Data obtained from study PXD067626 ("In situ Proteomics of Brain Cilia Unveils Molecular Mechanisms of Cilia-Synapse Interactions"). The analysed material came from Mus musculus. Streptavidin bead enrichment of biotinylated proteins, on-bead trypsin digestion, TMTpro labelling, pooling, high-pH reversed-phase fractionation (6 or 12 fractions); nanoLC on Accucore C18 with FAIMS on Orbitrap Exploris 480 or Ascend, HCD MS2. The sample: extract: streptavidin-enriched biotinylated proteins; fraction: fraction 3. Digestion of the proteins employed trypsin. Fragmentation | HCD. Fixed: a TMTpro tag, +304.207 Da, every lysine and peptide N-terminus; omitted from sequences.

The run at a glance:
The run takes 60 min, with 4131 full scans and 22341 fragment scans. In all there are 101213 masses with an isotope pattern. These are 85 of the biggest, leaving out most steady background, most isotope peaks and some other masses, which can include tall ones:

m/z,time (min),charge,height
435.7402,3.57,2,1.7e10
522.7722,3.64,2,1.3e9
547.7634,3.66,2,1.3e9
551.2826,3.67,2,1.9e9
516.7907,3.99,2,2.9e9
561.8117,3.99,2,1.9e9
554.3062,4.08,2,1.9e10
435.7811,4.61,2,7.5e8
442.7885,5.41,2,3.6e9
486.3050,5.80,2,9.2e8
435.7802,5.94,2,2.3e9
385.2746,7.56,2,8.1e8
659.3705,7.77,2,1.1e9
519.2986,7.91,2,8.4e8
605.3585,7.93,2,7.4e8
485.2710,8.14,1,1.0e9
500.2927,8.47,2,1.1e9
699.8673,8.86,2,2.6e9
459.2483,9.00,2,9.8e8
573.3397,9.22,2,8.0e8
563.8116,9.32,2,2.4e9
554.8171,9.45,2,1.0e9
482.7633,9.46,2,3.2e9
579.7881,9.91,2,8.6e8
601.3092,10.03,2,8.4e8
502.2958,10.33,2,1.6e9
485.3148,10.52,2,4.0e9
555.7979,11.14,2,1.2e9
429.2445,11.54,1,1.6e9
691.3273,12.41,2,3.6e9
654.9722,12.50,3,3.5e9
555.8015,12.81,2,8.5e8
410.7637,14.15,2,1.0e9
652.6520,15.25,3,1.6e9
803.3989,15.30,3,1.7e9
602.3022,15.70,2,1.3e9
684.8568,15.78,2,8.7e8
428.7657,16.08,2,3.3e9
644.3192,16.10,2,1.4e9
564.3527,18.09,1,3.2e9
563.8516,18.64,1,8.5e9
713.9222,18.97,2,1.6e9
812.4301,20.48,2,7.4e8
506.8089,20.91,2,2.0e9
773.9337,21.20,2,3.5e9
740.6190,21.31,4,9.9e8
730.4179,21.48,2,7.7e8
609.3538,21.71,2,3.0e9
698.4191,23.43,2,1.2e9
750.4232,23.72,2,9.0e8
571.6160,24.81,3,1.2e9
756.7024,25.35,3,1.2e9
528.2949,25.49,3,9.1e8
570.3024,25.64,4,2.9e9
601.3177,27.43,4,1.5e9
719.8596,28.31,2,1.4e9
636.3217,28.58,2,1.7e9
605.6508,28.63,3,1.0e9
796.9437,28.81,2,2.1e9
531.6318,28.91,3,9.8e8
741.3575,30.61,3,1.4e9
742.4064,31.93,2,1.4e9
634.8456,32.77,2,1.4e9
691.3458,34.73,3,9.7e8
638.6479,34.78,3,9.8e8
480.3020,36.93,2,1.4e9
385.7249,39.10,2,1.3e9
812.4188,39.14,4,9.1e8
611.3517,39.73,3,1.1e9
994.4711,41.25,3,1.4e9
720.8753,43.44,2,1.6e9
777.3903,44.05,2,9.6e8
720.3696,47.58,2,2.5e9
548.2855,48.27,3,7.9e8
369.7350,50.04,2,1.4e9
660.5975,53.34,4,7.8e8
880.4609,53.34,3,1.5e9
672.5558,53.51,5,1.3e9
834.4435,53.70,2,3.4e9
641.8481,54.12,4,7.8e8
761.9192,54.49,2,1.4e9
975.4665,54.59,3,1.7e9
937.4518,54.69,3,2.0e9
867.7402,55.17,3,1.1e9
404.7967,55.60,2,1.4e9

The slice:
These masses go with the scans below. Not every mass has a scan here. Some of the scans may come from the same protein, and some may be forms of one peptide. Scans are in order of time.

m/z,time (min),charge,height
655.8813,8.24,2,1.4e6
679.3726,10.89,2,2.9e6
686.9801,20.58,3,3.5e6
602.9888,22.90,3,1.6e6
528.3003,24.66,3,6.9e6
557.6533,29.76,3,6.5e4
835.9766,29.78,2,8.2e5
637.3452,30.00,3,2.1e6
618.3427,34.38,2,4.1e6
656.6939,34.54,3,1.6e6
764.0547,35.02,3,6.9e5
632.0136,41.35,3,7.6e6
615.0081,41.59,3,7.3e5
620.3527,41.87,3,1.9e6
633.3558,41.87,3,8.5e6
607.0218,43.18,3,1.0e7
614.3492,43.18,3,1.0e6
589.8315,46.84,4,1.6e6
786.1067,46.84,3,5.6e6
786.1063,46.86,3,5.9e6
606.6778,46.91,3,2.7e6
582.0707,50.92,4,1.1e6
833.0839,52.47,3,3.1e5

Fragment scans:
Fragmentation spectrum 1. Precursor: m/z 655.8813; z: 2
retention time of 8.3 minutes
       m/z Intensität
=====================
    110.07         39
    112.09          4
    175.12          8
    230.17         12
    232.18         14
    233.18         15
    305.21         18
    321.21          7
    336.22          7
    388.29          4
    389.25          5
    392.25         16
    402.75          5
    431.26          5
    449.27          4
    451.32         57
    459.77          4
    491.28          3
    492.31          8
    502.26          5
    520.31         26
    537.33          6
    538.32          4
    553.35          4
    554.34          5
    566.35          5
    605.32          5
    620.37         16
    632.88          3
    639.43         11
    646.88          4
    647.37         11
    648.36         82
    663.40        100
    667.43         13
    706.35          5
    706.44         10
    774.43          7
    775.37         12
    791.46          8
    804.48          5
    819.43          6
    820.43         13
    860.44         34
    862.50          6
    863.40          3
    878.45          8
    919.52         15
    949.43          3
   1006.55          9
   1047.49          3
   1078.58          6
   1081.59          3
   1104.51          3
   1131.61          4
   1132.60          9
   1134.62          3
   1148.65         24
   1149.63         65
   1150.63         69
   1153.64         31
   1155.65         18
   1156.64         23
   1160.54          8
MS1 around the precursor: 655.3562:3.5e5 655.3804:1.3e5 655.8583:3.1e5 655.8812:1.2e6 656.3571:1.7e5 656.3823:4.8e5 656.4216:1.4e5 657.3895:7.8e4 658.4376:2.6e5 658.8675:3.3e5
Match: SGAQPDK
Estimated confidence: confident
Could also be: none
Protein: E3 ubiquitin-protein ligase RBBP6 (Rbbp6, P97868)
Marked peaks: 305.21 (whole tag); 392.25 (b1); 431.26 (b2-H2O); 449.27 (b2); 451.32 (y1); 492.31 (a3); 520.31 (b3); 566.35 (y2); 620.37 (a4); 646.88 (p-H2O^2); 647.37 (p-NH3^2); 648.36 (b4); 663.40 (y3); 774.43 (y4-NH3); 791.46 (y4); 860.44 (b6); 862.50 (y5); 919.52 (y6)

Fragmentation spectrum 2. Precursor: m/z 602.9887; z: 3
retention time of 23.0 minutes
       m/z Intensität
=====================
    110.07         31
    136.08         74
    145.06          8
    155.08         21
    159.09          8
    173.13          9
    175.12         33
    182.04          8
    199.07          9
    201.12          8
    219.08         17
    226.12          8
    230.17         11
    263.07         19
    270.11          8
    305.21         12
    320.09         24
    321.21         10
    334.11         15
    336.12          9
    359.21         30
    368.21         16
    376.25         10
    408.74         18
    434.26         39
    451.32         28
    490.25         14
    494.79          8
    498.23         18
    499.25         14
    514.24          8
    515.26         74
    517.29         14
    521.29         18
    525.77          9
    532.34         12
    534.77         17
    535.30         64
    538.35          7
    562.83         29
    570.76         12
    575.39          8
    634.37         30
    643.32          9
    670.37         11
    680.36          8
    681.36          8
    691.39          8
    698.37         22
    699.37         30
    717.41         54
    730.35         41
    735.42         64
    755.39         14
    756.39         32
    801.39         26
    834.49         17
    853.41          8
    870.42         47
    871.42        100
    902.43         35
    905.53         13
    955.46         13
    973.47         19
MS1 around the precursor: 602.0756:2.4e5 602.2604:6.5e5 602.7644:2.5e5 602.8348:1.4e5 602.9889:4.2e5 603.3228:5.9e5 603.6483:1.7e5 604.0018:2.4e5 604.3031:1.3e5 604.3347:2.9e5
Match: ESLTVATASQPGADR
Estimated confidence: confident
Could also be: none
Protein: E3 ubiquitin-protein ligase RBBP6 (Rbbp6, P97868)
Marked peaks: 175.12 (y1); 226.12 (int. PGA); 305.21 (whole tag); 434.26 (b1); 498.23 (y5-NH3); 515.26 (y5); 521.29 (b2); 634.37 (b3); 643.32 (y6); 717.41 (b4-H2O); 730.35 (y7); 735.42 (b4); 801.39 (y8); 834.49 (b5); 902.43 (y9); 905.53 (b6); 955.46 (y10-H2O); 973.47 (y10)

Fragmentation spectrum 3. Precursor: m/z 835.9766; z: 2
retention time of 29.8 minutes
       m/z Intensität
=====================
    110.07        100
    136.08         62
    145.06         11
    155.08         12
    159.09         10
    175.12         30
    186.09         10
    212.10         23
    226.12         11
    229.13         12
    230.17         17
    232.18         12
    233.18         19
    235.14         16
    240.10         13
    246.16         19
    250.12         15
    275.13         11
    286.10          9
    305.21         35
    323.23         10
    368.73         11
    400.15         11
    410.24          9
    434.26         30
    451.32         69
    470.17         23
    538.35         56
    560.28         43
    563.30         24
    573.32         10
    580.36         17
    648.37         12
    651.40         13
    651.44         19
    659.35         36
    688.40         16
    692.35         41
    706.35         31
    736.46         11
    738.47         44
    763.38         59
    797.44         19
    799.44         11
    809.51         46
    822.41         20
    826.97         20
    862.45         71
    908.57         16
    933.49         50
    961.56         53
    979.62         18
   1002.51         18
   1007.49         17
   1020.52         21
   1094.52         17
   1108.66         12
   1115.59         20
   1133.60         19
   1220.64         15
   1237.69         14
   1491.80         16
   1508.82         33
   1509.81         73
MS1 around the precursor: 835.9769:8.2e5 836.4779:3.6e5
Match: EEEAVASISK
Estimated confidence: confident
Could also be: none
Protein: E3 ubiquitin-protein ligase RBBP6 (Rbbp6, P97868)
Marked peaks: 305.21 (whole tag); 434.26 (b1); 451.32 (y1); 538.35 (y2); 563.30 (b2); 651.44 (y3); 692.35 (b3); 738.47 (y4); 763.38 (b4); 809.51 (y5); 826.97 (p-H2O^2); 862.45 (b5); 908.57 (y6); 933.49 (b6); 979.62 (y7); 1002.51 (b7-H2O); 1020.52 (b7); 1108.66 (y8); 1115.59 (b8-H2O); 1133.60 (b8); 1220.64 (b9); 1237.69 (y9)

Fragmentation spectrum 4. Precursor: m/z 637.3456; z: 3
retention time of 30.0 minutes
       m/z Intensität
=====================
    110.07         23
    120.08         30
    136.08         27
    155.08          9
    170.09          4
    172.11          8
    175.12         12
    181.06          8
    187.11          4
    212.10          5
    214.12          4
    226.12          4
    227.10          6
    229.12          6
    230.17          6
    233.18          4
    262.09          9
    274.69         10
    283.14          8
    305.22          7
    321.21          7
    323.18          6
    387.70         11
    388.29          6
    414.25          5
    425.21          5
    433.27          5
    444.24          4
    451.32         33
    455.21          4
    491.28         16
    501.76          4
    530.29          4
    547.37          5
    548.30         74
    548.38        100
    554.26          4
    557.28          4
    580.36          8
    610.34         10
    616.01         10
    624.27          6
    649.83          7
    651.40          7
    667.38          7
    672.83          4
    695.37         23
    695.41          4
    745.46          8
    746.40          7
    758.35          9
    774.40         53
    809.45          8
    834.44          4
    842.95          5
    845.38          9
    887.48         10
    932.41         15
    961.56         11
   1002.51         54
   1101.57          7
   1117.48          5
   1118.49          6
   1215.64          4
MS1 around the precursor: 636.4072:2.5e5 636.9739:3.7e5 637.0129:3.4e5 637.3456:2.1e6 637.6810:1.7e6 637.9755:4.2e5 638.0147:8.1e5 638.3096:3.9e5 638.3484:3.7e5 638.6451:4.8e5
Match: GEGPELDVNM(ox)PK
Estimated confidence: confident
Could also be: none
Protein: AHNAK nucleoprotein (Ahnak, E9Q616)
Marked peaks: 155.08 (int. GP); 214.12 (int. VN); 227.10 (int. PE); 229.12 (int. LD); 262.09 (int. NM(ox)); 274.69 (y2^2); 305.22 (whole tag); 451.32 (y1); 455.21 (int. PELD); 491.28 (b2); 530.29 (b3-H2O); 548.30 (b3); 548.38 (y2); 616.01 (p-CH4SO^3); 695.41 (y3); 745.46 (y4-CH4SO); 746.40 (a5); 774.40 (b5); 809.45 (y4); 887.48 (b6); 1002.51 (b7); 1101.57 (b8)

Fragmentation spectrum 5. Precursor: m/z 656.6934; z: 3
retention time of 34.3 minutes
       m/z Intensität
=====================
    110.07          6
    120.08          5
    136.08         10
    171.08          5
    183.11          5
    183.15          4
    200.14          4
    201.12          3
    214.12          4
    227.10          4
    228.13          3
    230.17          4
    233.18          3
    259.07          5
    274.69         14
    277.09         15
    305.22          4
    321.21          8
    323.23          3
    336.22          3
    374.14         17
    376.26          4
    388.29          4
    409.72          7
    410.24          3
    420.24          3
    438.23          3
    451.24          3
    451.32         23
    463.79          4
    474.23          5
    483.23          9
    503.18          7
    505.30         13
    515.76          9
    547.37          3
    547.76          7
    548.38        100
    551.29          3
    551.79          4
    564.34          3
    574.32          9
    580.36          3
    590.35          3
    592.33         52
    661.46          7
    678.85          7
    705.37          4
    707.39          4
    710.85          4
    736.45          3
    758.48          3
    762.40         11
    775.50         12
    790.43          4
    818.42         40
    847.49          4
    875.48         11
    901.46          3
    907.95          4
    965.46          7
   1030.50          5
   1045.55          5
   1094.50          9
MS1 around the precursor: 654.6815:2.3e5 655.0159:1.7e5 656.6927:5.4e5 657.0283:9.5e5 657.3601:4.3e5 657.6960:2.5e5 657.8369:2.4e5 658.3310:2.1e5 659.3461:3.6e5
Match: AESPEM(ox)EVNLPK
Estimated confidence: confident
Could also be: none
Protein: AHNAK nucleoprotein (Ahnak, E9Q616)
Marked peaks: 200.14 (int. NL-CO); 214.12 (int. VN); 227.10 (int. PE); 228.13 (int. NL); 259.07 (int. EM(ox)-H2O); 274.69 (y2^2); 277.09 (int. EM(ox)); 305.22 (whole tag); 374.14 (int. PEM(ox)); 376.26 (b1); 451.32 (y1); 503.18 (int. PEM(ox)E); 505.30 (b2); 548.38 (y2); 564.34 (a3); 574.32 (b3-H2O); 592.33 (b3); 661.46 (y3); 758.48 (y4-NH3); 775.50 (y4); 790.43 (a5); 818.42 (b5); 901.46 (b6-CH4SO); 965.46 (b6); 1030.50 (b7-CH4SO); 1094.50 (b7)

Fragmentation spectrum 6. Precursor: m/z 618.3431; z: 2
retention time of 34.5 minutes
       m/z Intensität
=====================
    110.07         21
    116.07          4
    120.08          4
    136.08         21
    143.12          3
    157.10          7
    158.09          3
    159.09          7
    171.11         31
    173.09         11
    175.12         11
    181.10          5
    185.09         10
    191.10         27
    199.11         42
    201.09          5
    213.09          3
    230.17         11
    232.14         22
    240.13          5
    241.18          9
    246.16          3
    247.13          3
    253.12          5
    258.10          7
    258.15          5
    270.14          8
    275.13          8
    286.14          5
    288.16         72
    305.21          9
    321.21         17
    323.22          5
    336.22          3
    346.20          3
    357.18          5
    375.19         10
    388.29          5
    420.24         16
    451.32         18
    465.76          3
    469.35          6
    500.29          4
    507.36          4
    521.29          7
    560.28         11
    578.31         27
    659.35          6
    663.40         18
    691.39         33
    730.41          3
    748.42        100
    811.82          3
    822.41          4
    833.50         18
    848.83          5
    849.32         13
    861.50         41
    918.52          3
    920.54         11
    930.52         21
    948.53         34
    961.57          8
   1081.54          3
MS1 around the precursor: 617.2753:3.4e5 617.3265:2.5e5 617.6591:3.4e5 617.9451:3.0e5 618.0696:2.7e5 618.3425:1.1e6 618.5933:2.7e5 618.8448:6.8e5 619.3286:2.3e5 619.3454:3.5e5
Match: DTGLGLSPTA
Estimated confidence: confident
Could also be: none
Protein: Alpha-2-macroglobulin (A2M, Q7SIH1, Bos taurus), a common contaminant
Marked peaks: 143.12 (int. GL-CO); 157.10 (int. SP-CO); 171.11 (int. GL); 173.09 (y2-H2O); 181.10 (int. PT-H2O); 185.09 (int. SP); 191.10 (y2); 199.11 (int. PT); 240.13 (int. GLS-H2O); 258.15 (int. GLS); 270.14 (y3-H2O); 286.14 (int. SPT); 288.16 (y3); 305.21 (whole tag); 357.18 (y4-H2O); 375.19 (y4); 420.24 (b1); 521.29 (b2); 578.31 (b3); 663.40 (a4); 691.39 (b4); 730.41 (b5-H2O); 748.42 (b5); 833.50 (a6); 861.50 (b6); 920.54 (a7); 930.52 (b7-H2O); 948.53 (b7)

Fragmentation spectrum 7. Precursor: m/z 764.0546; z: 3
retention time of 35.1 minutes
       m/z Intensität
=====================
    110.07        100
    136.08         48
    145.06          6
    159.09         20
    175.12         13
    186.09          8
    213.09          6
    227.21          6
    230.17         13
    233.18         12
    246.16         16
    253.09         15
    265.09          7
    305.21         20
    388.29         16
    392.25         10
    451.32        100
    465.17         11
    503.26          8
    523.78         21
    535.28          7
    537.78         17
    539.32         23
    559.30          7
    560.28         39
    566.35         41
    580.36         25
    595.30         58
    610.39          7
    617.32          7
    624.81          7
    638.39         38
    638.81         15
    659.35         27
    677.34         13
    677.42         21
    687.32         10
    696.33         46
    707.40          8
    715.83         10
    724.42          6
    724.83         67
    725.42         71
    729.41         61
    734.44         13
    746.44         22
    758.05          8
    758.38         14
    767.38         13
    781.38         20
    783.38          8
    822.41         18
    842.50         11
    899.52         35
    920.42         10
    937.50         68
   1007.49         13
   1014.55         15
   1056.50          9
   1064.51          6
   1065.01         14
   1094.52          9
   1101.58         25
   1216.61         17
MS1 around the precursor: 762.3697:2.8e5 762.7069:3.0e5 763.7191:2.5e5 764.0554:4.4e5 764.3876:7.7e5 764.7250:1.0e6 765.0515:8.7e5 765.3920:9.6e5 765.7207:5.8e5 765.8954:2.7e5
Match: SFVSPDHDSDGLYDK
Estimated confidence: confident
Could also be: none
Protein: Cubilin (Cubn, Q9JLB4)
Marked peaks: 110.07 (immonium H); 136.08 (immonium Y); 213.09 (int. PD); 253.09 (int. DH); 305.21 (whole tag); 392.25 (b1); 451.32 (y1); 465.17 (int. PDHD); 537.78 (b7^2); 539.32 (b2); 566.35 (y2); 595.30 (b8^2); 610.39 (a3); 638.39 (b3); 638.81 (b9^2); 677.34 (y9^2); 687.32 (b10-H2O^2); 696.33 (b10^2); 707.40 (b4-H2O); 715.83 (b11-H2O^2); 724.83 (b11^2); 725.42 (b4); 729.41 (y3); 758.05 (p-H2O^3); 758.38 (p-NH3^3); 781.38 (b12^2); 783.38 (y11^2); 842.50 (y4); 899.52 (y5); 920.42 (b14^2); 937.50 (b6); 1014.55 (y6); 1101.58 (y7); 1216.61 (y8)

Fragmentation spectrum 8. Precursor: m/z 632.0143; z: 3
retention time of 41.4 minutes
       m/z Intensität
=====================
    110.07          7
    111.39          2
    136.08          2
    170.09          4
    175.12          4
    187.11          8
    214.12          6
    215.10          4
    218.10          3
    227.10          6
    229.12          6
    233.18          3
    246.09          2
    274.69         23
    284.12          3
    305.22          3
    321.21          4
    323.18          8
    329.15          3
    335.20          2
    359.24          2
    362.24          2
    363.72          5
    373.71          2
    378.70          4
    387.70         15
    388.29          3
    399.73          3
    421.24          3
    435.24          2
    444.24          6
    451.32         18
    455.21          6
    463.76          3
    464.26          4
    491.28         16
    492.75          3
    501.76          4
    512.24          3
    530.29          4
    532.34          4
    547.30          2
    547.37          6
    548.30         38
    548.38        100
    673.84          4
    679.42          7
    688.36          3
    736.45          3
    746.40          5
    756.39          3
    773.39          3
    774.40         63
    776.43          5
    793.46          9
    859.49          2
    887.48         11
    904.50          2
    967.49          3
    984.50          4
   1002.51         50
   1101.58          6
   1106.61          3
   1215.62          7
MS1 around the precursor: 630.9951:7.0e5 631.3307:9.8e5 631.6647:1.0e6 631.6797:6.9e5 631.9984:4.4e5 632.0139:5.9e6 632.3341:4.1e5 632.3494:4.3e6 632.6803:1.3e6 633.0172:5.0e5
Against scan 4, this peptide measures about 15.99 Da lighter. Recurring here: scan 4's b3, b5, b6, b7, b8, y1, y2 and y2^2. Moved by the same mass: scan 4's y3 to 679.42, y4 to 793.46.
Match: GEGPELDVNMPK
Estimated confidence: confident
Could also be: none
Protein: AHNAK nucleoprotein (Ahnak, E9Q616)
Marked peaks: 187.11 (int. DV-CO); 214.12 (int. VN); 215.10 (int. DV); 218.10 (int. NM-CO); 227.10 (int. PE); 229.12 (int. LD); 246.09 (int. NM); 274.69 (y2^2); 284.12 (int. EGP); 329.15 (int. DVN); 362.24 (b1); 451.32 (y1); 455.21 (int. PELD); 491.28 (b2); 530.29 (b3-H2O); 548.30 (b3); 548.38 (y2); 679.42 (y3); 746.40 (a5); 756.39 (b5-H2O); 774.40 (b5); 776.43 (y4-NH3); 793.46 (y4); 859.49 (a6); 887.48 (b6); 984.50 (b7-H2O); 1002.51 (b7); 1101.58 (b8); 1215.62 (b9)

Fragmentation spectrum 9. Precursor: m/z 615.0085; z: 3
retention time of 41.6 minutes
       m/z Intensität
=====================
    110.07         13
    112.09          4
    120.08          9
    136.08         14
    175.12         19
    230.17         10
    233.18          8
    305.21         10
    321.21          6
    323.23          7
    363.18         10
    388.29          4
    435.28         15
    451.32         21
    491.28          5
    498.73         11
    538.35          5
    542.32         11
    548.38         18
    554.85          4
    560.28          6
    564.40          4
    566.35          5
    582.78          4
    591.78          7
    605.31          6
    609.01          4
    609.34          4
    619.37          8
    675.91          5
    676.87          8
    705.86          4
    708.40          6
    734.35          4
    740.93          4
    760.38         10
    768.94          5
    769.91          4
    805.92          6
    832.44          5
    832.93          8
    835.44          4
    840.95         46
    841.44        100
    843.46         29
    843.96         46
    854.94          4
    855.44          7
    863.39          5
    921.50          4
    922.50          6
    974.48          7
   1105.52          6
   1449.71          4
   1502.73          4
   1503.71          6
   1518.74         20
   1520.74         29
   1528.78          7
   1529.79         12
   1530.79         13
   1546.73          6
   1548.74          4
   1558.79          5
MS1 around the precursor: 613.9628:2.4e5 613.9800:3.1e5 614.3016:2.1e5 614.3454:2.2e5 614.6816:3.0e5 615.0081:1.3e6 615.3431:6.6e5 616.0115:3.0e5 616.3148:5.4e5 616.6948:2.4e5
Match: no confident match

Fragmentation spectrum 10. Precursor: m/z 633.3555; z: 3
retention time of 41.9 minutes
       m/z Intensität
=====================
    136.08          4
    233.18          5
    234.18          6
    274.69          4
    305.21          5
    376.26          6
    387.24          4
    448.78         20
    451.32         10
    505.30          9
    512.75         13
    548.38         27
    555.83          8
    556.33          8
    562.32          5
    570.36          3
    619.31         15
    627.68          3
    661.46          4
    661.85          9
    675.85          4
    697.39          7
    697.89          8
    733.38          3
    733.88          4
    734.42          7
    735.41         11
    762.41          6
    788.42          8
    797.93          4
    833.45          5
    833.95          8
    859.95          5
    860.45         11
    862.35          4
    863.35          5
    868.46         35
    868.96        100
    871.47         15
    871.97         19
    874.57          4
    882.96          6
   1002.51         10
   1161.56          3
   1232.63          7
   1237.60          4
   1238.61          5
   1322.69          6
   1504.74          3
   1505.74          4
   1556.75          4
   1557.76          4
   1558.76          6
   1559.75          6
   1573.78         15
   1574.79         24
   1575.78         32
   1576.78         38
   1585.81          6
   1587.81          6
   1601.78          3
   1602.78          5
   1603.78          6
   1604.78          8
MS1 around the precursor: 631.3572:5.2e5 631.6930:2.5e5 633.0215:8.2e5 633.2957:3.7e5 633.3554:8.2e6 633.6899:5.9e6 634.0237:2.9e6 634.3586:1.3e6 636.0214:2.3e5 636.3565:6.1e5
Match: AEGPEVDVNLPK plus a sodium ion in place of a proton (+21.982 Da), site not determined
Estimated confidence: fairly confident
Could also be: none
Protein: AHNAK nucleoprotein (Ahnak, E9Q616)
Marked peaks: 274.69 (y2^2); 305.21 (whole tag); 376.26 (b1); 451.32 (y1); 505.30 (b2); 548.38 (y2); 555.83 (y7^2); 556.33 (y7^2 13C); 562.32 (b3); 627.68 (p-NH3^3); 661.46 (y3); 697.39 (y10^2); 697.89 (y10^2 13C); 788.42 (b5); 874.57 (y5); 1237.60 (b9); 1238.61 (b9 13C)

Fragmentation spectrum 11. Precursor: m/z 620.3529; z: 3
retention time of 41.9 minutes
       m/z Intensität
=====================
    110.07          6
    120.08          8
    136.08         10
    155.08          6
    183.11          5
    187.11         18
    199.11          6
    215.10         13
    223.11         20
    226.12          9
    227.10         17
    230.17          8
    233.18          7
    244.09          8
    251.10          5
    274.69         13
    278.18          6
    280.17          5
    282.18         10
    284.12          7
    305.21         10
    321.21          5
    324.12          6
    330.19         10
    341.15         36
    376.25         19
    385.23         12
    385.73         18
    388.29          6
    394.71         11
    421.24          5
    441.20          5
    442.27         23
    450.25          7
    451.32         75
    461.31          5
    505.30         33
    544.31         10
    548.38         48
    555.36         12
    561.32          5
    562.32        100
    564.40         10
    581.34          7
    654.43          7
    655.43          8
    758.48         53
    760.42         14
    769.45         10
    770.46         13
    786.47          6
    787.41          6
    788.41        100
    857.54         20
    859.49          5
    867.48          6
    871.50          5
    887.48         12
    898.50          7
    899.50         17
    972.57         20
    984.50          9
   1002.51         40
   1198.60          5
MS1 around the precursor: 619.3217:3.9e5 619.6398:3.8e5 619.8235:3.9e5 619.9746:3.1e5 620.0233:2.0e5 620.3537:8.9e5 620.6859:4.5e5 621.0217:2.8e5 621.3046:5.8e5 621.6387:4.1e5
Relative to scan 10, the neutral mass is about 39.01 Da lighter. The peaks in common include that scan's b1, b2, b3, b5, y1, y2 and y2^2. Moved by the same mass: that scan's b9 to 1198.60.
Match: AEGPEVDVN(-nh3)LPK
Estimated confidence: leaning
Could also be: none
Protein: AHNAK nucleoprotein (Ahnak, E9Q616), if the peptide is right
Marked peaks: 155.08 (int. GP); 187.11 (int. VD-CO); 199.11 (int. PE-CO); 215.10 (int. VD); 227.10 (int. PE); 274.69 (y2^2); 284.12 (int. EGP); 305.21 (whole tag); 376.25 (b1); 441.20 (int. PEVD); 451.32 (y1); 505.30 (b2); 544.31 (b3-H2O); 548.38 (y2); 562.32 (b3); 758.48 (y4); 760.42 (a5); 788.41 (b5); 857.54 (y5); 859.49 (a6); 887.48 (b6); 972.57 (y6); 984.50 (b7-H2O); 1002.51 (b7); 1198.60 (b9)

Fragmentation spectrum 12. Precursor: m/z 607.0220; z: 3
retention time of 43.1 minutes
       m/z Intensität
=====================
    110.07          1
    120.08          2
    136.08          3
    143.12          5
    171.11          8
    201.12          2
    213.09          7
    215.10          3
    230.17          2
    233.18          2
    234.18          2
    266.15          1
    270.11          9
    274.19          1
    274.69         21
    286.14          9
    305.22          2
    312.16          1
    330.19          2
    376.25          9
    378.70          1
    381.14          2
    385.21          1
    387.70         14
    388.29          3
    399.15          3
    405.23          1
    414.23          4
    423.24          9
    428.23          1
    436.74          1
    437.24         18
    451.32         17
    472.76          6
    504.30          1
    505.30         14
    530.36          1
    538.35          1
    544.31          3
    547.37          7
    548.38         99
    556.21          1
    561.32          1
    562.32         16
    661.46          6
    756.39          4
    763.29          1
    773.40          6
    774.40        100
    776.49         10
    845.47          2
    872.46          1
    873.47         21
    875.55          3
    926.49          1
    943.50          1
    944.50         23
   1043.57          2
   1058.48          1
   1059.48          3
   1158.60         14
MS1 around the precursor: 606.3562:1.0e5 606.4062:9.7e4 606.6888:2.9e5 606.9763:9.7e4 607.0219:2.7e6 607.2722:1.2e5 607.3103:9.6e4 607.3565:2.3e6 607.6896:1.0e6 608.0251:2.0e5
Match: AEGPDVAVDLPK
Estimated confidence: confident
Could also be: none
Protein: AHNAK nucleoprotein (Ahnak, E9Q616)
Marked peaks: 143.12 (int. VA-CO); 171.11 (int. VA); 213.09 (int. PD); 215.10 (int. DV); 270.11 (int. GPD); 274.69 (y2^2); 286.14 (int. DVA); 305.22 (whole tag); 312.16 (int. PDV); 376.25 (b1); 385.21 (int. DVAV); 399.15 (int. EGPD); 451.32 (y1); 505.30 (b2); 530.36 (y2-H2O); 544.31 (b3-H2O); 548.38 (y2); 562.32 (b3); 661.46 (y3); 756.39 (b5-H2O); 774.40 (b5); 776.49 (y4); 845.47 (a6); 873.47 (b6); 875.55 (y5); 926.49 (b7-H2O); 944.50 (b7); 1043.57 (b8); 1158.60 (b9)

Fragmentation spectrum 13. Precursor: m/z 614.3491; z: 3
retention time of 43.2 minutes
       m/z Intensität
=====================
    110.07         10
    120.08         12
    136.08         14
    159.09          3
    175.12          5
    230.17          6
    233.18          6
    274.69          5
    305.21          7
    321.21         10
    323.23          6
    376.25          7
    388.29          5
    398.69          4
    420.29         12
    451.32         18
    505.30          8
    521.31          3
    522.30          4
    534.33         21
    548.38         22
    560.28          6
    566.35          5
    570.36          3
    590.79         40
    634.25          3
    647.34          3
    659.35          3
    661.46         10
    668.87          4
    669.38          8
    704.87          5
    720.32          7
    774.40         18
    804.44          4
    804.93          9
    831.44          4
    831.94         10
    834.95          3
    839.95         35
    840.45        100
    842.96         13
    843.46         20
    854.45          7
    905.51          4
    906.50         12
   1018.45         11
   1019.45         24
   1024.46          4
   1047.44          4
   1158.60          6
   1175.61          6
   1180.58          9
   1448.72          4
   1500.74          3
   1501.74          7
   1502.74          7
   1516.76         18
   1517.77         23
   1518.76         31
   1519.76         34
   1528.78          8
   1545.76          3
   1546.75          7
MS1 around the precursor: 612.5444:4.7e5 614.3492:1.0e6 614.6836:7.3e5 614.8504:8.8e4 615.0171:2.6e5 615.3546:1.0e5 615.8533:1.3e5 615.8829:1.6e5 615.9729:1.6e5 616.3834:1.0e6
Match: AEGPDVAVDLPK with a sodium ion in place of a proton (+21.982 Da) (unlocalised)
Estimated confidence: doubtful
Could also be: none
Protein: AHNAK nucleoprotein (Ahnak, E9Q616), if the peptide is right
Marked peaks: 274.69 (y2^2); 305.21 (whole tag); 376.25 (b1); 451.32 (y1); 505.30 (b2); 534.33 (a3); 548.38 (y2); 661.46 (y3); 668.87 (y10^2); 1180.58 (b9)

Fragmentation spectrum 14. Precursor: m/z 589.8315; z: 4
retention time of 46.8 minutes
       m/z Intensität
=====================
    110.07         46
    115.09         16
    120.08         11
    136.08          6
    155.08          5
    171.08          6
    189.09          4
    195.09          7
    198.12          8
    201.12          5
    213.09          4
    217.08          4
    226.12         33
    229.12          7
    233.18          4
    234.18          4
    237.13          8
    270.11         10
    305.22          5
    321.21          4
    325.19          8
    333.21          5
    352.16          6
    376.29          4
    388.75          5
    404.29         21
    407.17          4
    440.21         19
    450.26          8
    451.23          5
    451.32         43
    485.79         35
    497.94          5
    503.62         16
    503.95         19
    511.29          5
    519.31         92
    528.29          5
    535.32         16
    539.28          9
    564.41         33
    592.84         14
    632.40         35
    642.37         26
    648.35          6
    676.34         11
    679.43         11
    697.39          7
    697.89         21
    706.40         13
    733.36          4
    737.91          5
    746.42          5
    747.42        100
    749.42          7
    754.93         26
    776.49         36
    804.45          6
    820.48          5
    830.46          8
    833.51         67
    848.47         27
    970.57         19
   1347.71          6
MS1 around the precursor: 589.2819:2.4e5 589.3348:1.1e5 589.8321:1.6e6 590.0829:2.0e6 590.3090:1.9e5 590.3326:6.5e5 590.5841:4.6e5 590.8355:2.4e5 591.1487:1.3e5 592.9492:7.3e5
Match: VDIDTPQVDVHGPDLK
Estimated confidence: confident
Could also be: none
Protein: AHNAK nucleoprotein (Ahnak, E9Q616)
Marked peaks: 110.07 (immonium H); 155.08 (int. GP); 189.09 (int. DT-CO); 195.09 (int. HG); 198.12 (int. PQ-CO); 201.12 (int. DI-CO); 213.09 (int. PD); 217.08 (int. DT); 226.12 (int. PQ); 229.12 (int. DI); 237.13 (int. VH); 270.11 (int. GPD); 305.22 (whole tag); 325.19 (int. PQV); 352.16 (int. DVH); 376.29 (a1); 388.75 (y4^2); 404.29 (b1); 407.17 (int. HGPD); 440.21 (int. PQVD); 451.23 (int. VDVH); 451.32 (y1); 485.79 (y6^2); 503.62 (y11^3); 503.95 (y11^3 13C); 519.31 (b2); 535.32 (y7^2); 539.28 (int. PQVDV); 564.41 (y2); 592.84 (y8^2); 632.40 (b3); 642.37 (y9^2); 676.34 (int. PQVDVH); 679.43 (y3); 697.39 (y10-H2O^2); 697.89 (y10-NH3^2); 706.40 (y10^2); 747.42 (b4); 754.93 (y11^2); 776.49 (y4); 820.48 (a5); 830.46 (b5-H2O); 833.51 (y5); 848.47 (b5); 970.57 (y6)

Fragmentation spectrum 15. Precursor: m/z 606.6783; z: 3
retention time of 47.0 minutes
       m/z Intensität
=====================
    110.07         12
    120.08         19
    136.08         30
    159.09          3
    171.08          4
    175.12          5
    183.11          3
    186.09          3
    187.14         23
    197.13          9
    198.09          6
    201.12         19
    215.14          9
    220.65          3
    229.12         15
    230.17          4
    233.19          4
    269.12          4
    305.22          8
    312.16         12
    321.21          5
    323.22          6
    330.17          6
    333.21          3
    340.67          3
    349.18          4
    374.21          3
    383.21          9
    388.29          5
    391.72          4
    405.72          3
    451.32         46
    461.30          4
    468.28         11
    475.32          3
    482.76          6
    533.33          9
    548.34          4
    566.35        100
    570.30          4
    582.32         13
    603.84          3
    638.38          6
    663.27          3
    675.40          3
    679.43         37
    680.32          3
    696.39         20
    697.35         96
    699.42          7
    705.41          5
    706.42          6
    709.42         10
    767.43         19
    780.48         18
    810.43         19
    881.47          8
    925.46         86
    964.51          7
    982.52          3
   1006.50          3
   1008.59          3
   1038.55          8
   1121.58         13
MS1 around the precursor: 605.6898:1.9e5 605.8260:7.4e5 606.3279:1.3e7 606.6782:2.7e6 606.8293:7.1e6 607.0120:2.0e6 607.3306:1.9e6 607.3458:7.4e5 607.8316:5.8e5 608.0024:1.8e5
Match: YNDIDLTIDK
Estimated confidence: confident
Could also be: none
Protein: Glutamate--cysteine ligase catalytic subunit (Gclc, P97494)
Marked peaks: 136.08 (immonium Y); 187.14 (int. LT-CO); 197.13 (int. LT-H2O); 201.12 (int. DI-CO); 215.14 (int. LT); 229.12 (int. DI); 305.22 (whole tag); 312.16 (int. DLT-H2O); 330.17 (int. DLT); 451.32 (y1); 468.28 (b1); 548.34 (y2-H2O); 566.35 (y2); 582.32 (b2); 679.43 (y3); 680.32 (b3-NH3); 697.35 (b3); 780.48 (y4); 810.43 (b4); 925.46 (b5); 1008.59 (y6); 1038.55 (b6); 1121.58 (b7-H2O)

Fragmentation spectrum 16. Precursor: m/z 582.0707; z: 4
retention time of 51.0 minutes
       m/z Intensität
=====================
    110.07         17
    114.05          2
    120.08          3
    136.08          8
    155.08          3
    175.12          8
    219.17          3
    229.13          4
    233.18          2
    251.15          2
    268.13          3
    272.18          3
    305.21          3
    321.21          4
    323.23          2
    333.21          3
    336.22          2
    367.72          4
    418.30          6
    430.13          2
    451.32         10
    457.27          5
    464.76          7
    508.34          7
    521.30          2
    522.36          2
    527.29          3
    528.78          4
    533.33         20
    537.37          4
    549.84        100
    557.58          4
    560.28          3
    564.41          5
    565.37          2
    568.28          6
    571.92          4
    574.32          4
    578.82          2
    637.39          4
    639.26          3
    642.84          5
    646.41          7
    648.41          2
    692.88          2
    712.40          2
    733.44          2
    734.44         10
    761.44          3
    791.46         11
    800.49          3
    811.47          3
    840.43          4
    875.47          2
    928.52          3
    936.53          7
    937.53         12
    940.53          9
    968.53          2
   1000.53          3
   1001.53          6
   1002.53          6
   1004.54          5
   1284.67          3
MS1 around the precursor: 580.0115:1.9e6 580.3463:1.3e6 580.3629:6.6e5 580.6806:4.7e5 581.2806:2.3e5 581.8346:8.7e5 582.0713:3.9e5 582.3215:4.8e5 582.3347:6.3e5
Match: LDIDT(-h2o)PDIDIHGPEGK
Estimated confidence: leaning
Could also be: LDIDTPD(-h2o)IDIHGPEGK [doubtful]
These differ only in where the modification sits.
Protein: AHNAK nucleoprotein (Ahnak, E9Q616)
Marked peaks (first sequence): 110.07 (immonium H); 305.21 (whole tag); 367.72 (y4^2); 418.30 (b1); 451.32 (y1); 464.76 (y6^2); 508.34 (y2); 521.30 (y7^2); 533.33 (b2); 578.82 (y8^2); 637.39 (y3); 646.41 (b3); 692.88 (y10^2); 733.44 (a4); 734.44 (y4); 761.44 (b4); 791.46 (y5); 840.43 (y13^2); 928.52 (y6); 1284.67 (b9)

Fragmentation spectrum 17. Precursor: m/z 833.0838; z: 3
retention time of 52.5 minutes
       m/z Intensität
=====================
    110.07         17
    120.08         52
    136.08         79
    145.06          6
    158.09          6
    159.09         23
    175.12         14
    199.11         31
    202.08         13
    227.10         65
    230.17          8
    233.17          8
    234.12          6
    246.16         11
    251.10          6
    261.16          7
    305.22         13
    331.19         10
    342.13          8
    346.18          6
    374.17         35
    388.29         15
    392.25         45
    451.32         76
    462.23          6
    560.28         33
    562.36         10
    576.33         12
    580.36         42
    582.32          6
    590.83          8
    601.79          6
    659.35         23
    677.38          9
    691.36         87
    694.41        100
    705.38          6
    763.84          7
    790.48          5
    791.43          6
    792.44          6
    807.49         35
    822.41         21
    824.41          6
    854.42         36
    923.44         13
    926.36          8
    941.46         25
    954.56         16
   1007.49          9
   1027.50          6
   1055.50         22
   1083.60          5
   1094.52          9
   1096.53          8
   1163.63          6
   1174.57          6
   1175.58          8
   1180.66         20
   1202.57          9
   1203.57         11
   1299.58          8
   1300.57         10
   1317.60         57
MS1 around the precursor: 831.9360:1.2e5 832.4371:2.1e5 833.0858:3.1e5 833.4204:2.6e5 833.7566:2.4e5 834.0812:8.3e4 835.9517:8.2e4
Match: SPSDYSNFDPEFLNEK
Estimated confidence: confident
Could also be: none
Protein: Protein kinase C delta type (Prkcd, P28867)
Marked peaks: 120.08 (immonium F); 136.08 (immonium Y); 199.11 (int. PE-CO); 202.08 (int. SN); 227.10 (int. PE); 233.17 (int. FL-CO); 251.10 (int. YS); 261.16 (int. FL); 305.22 (whole tag); 342.13 (int. DPE); 374.17 (int. PEF); 392.25 (b1); 451.32 (y1); 562.36 (y2-H2O); 576.33 (b3); 580.36 (y2); 582.32 (y7-NH3^2); 590.83 (y7^2); 677.38 (y3-NH3); 691.36 (b4); 694.41 (y3); 807.49 (y4); 854.42 (b5); 923.44 (b6-H2O); 941.46 (b6); 954.56 (y5); 1027.50 (a7); 1055.50 (b7); 1083.60 (y6); 1163.63 (y7-NH3); 1174.57 (a8); 1175.58 (a8 13C); 1180.66 (y7); 1202.57 (b8); 1203.57 (b8 13C); 1299.58 (b9-H2O); 1300.57 (b9-NH3); 1317.60 (b9)

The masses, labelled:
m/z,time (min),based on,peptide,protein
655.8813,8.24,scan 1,SGAQPDK,Rbbp6
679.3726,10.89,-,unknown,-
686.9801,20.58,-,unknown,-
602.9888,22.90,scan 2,ESLTVATASQPGADR,Rbbp6
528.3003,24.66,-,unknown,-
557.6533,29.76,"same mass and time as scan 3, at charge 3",EEEAVASISK,Rbbp6
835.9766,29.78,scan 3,EEEAVASISK,Rbbp6
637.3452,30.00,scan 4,GEGPELDVNM(ox)PK,Ahnak
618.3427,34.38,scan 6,DTGLGLSPTA,"A2M of Bos taurus, a contaminant"
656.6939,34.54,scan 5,AESPEM(ox)EVNLPK,Ahnak
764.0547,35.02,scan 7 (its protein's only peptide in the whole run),SFVSPDHDSDGLYDK,Cubn (rests on one peptide)
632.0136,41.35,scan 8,GEGPELDVNMPK,Ahnak
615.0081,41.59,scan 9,unknown,-
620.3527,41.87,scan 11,AEGPEVDVN(-nh3)LPK (uncertain),"Ahnak, if the peptide is right"
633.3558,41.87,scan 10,AEGPEVDVNLPK with a sodium ion in place of a proton (+21.982 Da) (unlocalised),Ahnak
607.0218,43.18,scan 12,AEGPDVAVDLPK,Ahnak
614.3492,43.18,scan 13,"AEGPDVAVDLPK plus a sodium ion in place of a proton (+21.982 Da), site not determined (only a guess)","Ahnak, if the peptide is right"
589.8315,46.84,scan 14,VDIDTPQVDVHGPDLK,Ahnak
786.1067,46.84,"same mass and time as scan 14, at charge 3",VDIDTPQVDVHGPDLK,Ahnak
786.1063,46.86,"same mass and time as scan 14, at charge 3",VDIDTPQVDVHGPDLK,Ahnak
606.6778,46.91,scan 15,YNDIDLTIDK,Gclc
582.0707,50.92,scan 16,LDIDT(-h2o)PDIDIHGPEGK (site uncertain),Ahnak
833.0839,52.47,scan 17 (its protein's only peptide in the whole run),SPSDYSNFDPEFLNEK,Prkcd (rests on one peptide)

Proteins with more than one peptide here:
- Scans 1, 2 and 3: 3 peptides of E3 ubiquitin-protein ligase RBBP6 (Rbbp6, P97868). These scans cover residues 1422-1428, 1654-1663 and 1675-1689 of its 1790 residues.
- Scans 4, 5, 8, 10, 12, 14 and 16: 6 peptides of AHNAK nucleoprotein (Ahnak, E9Q616). These scans cover residues 732-747, 763-774, 891-902, 1012-1023, 3217-3228 and 4338-4353 of its 5656 residues. Scans 11 and 13 may belong here too.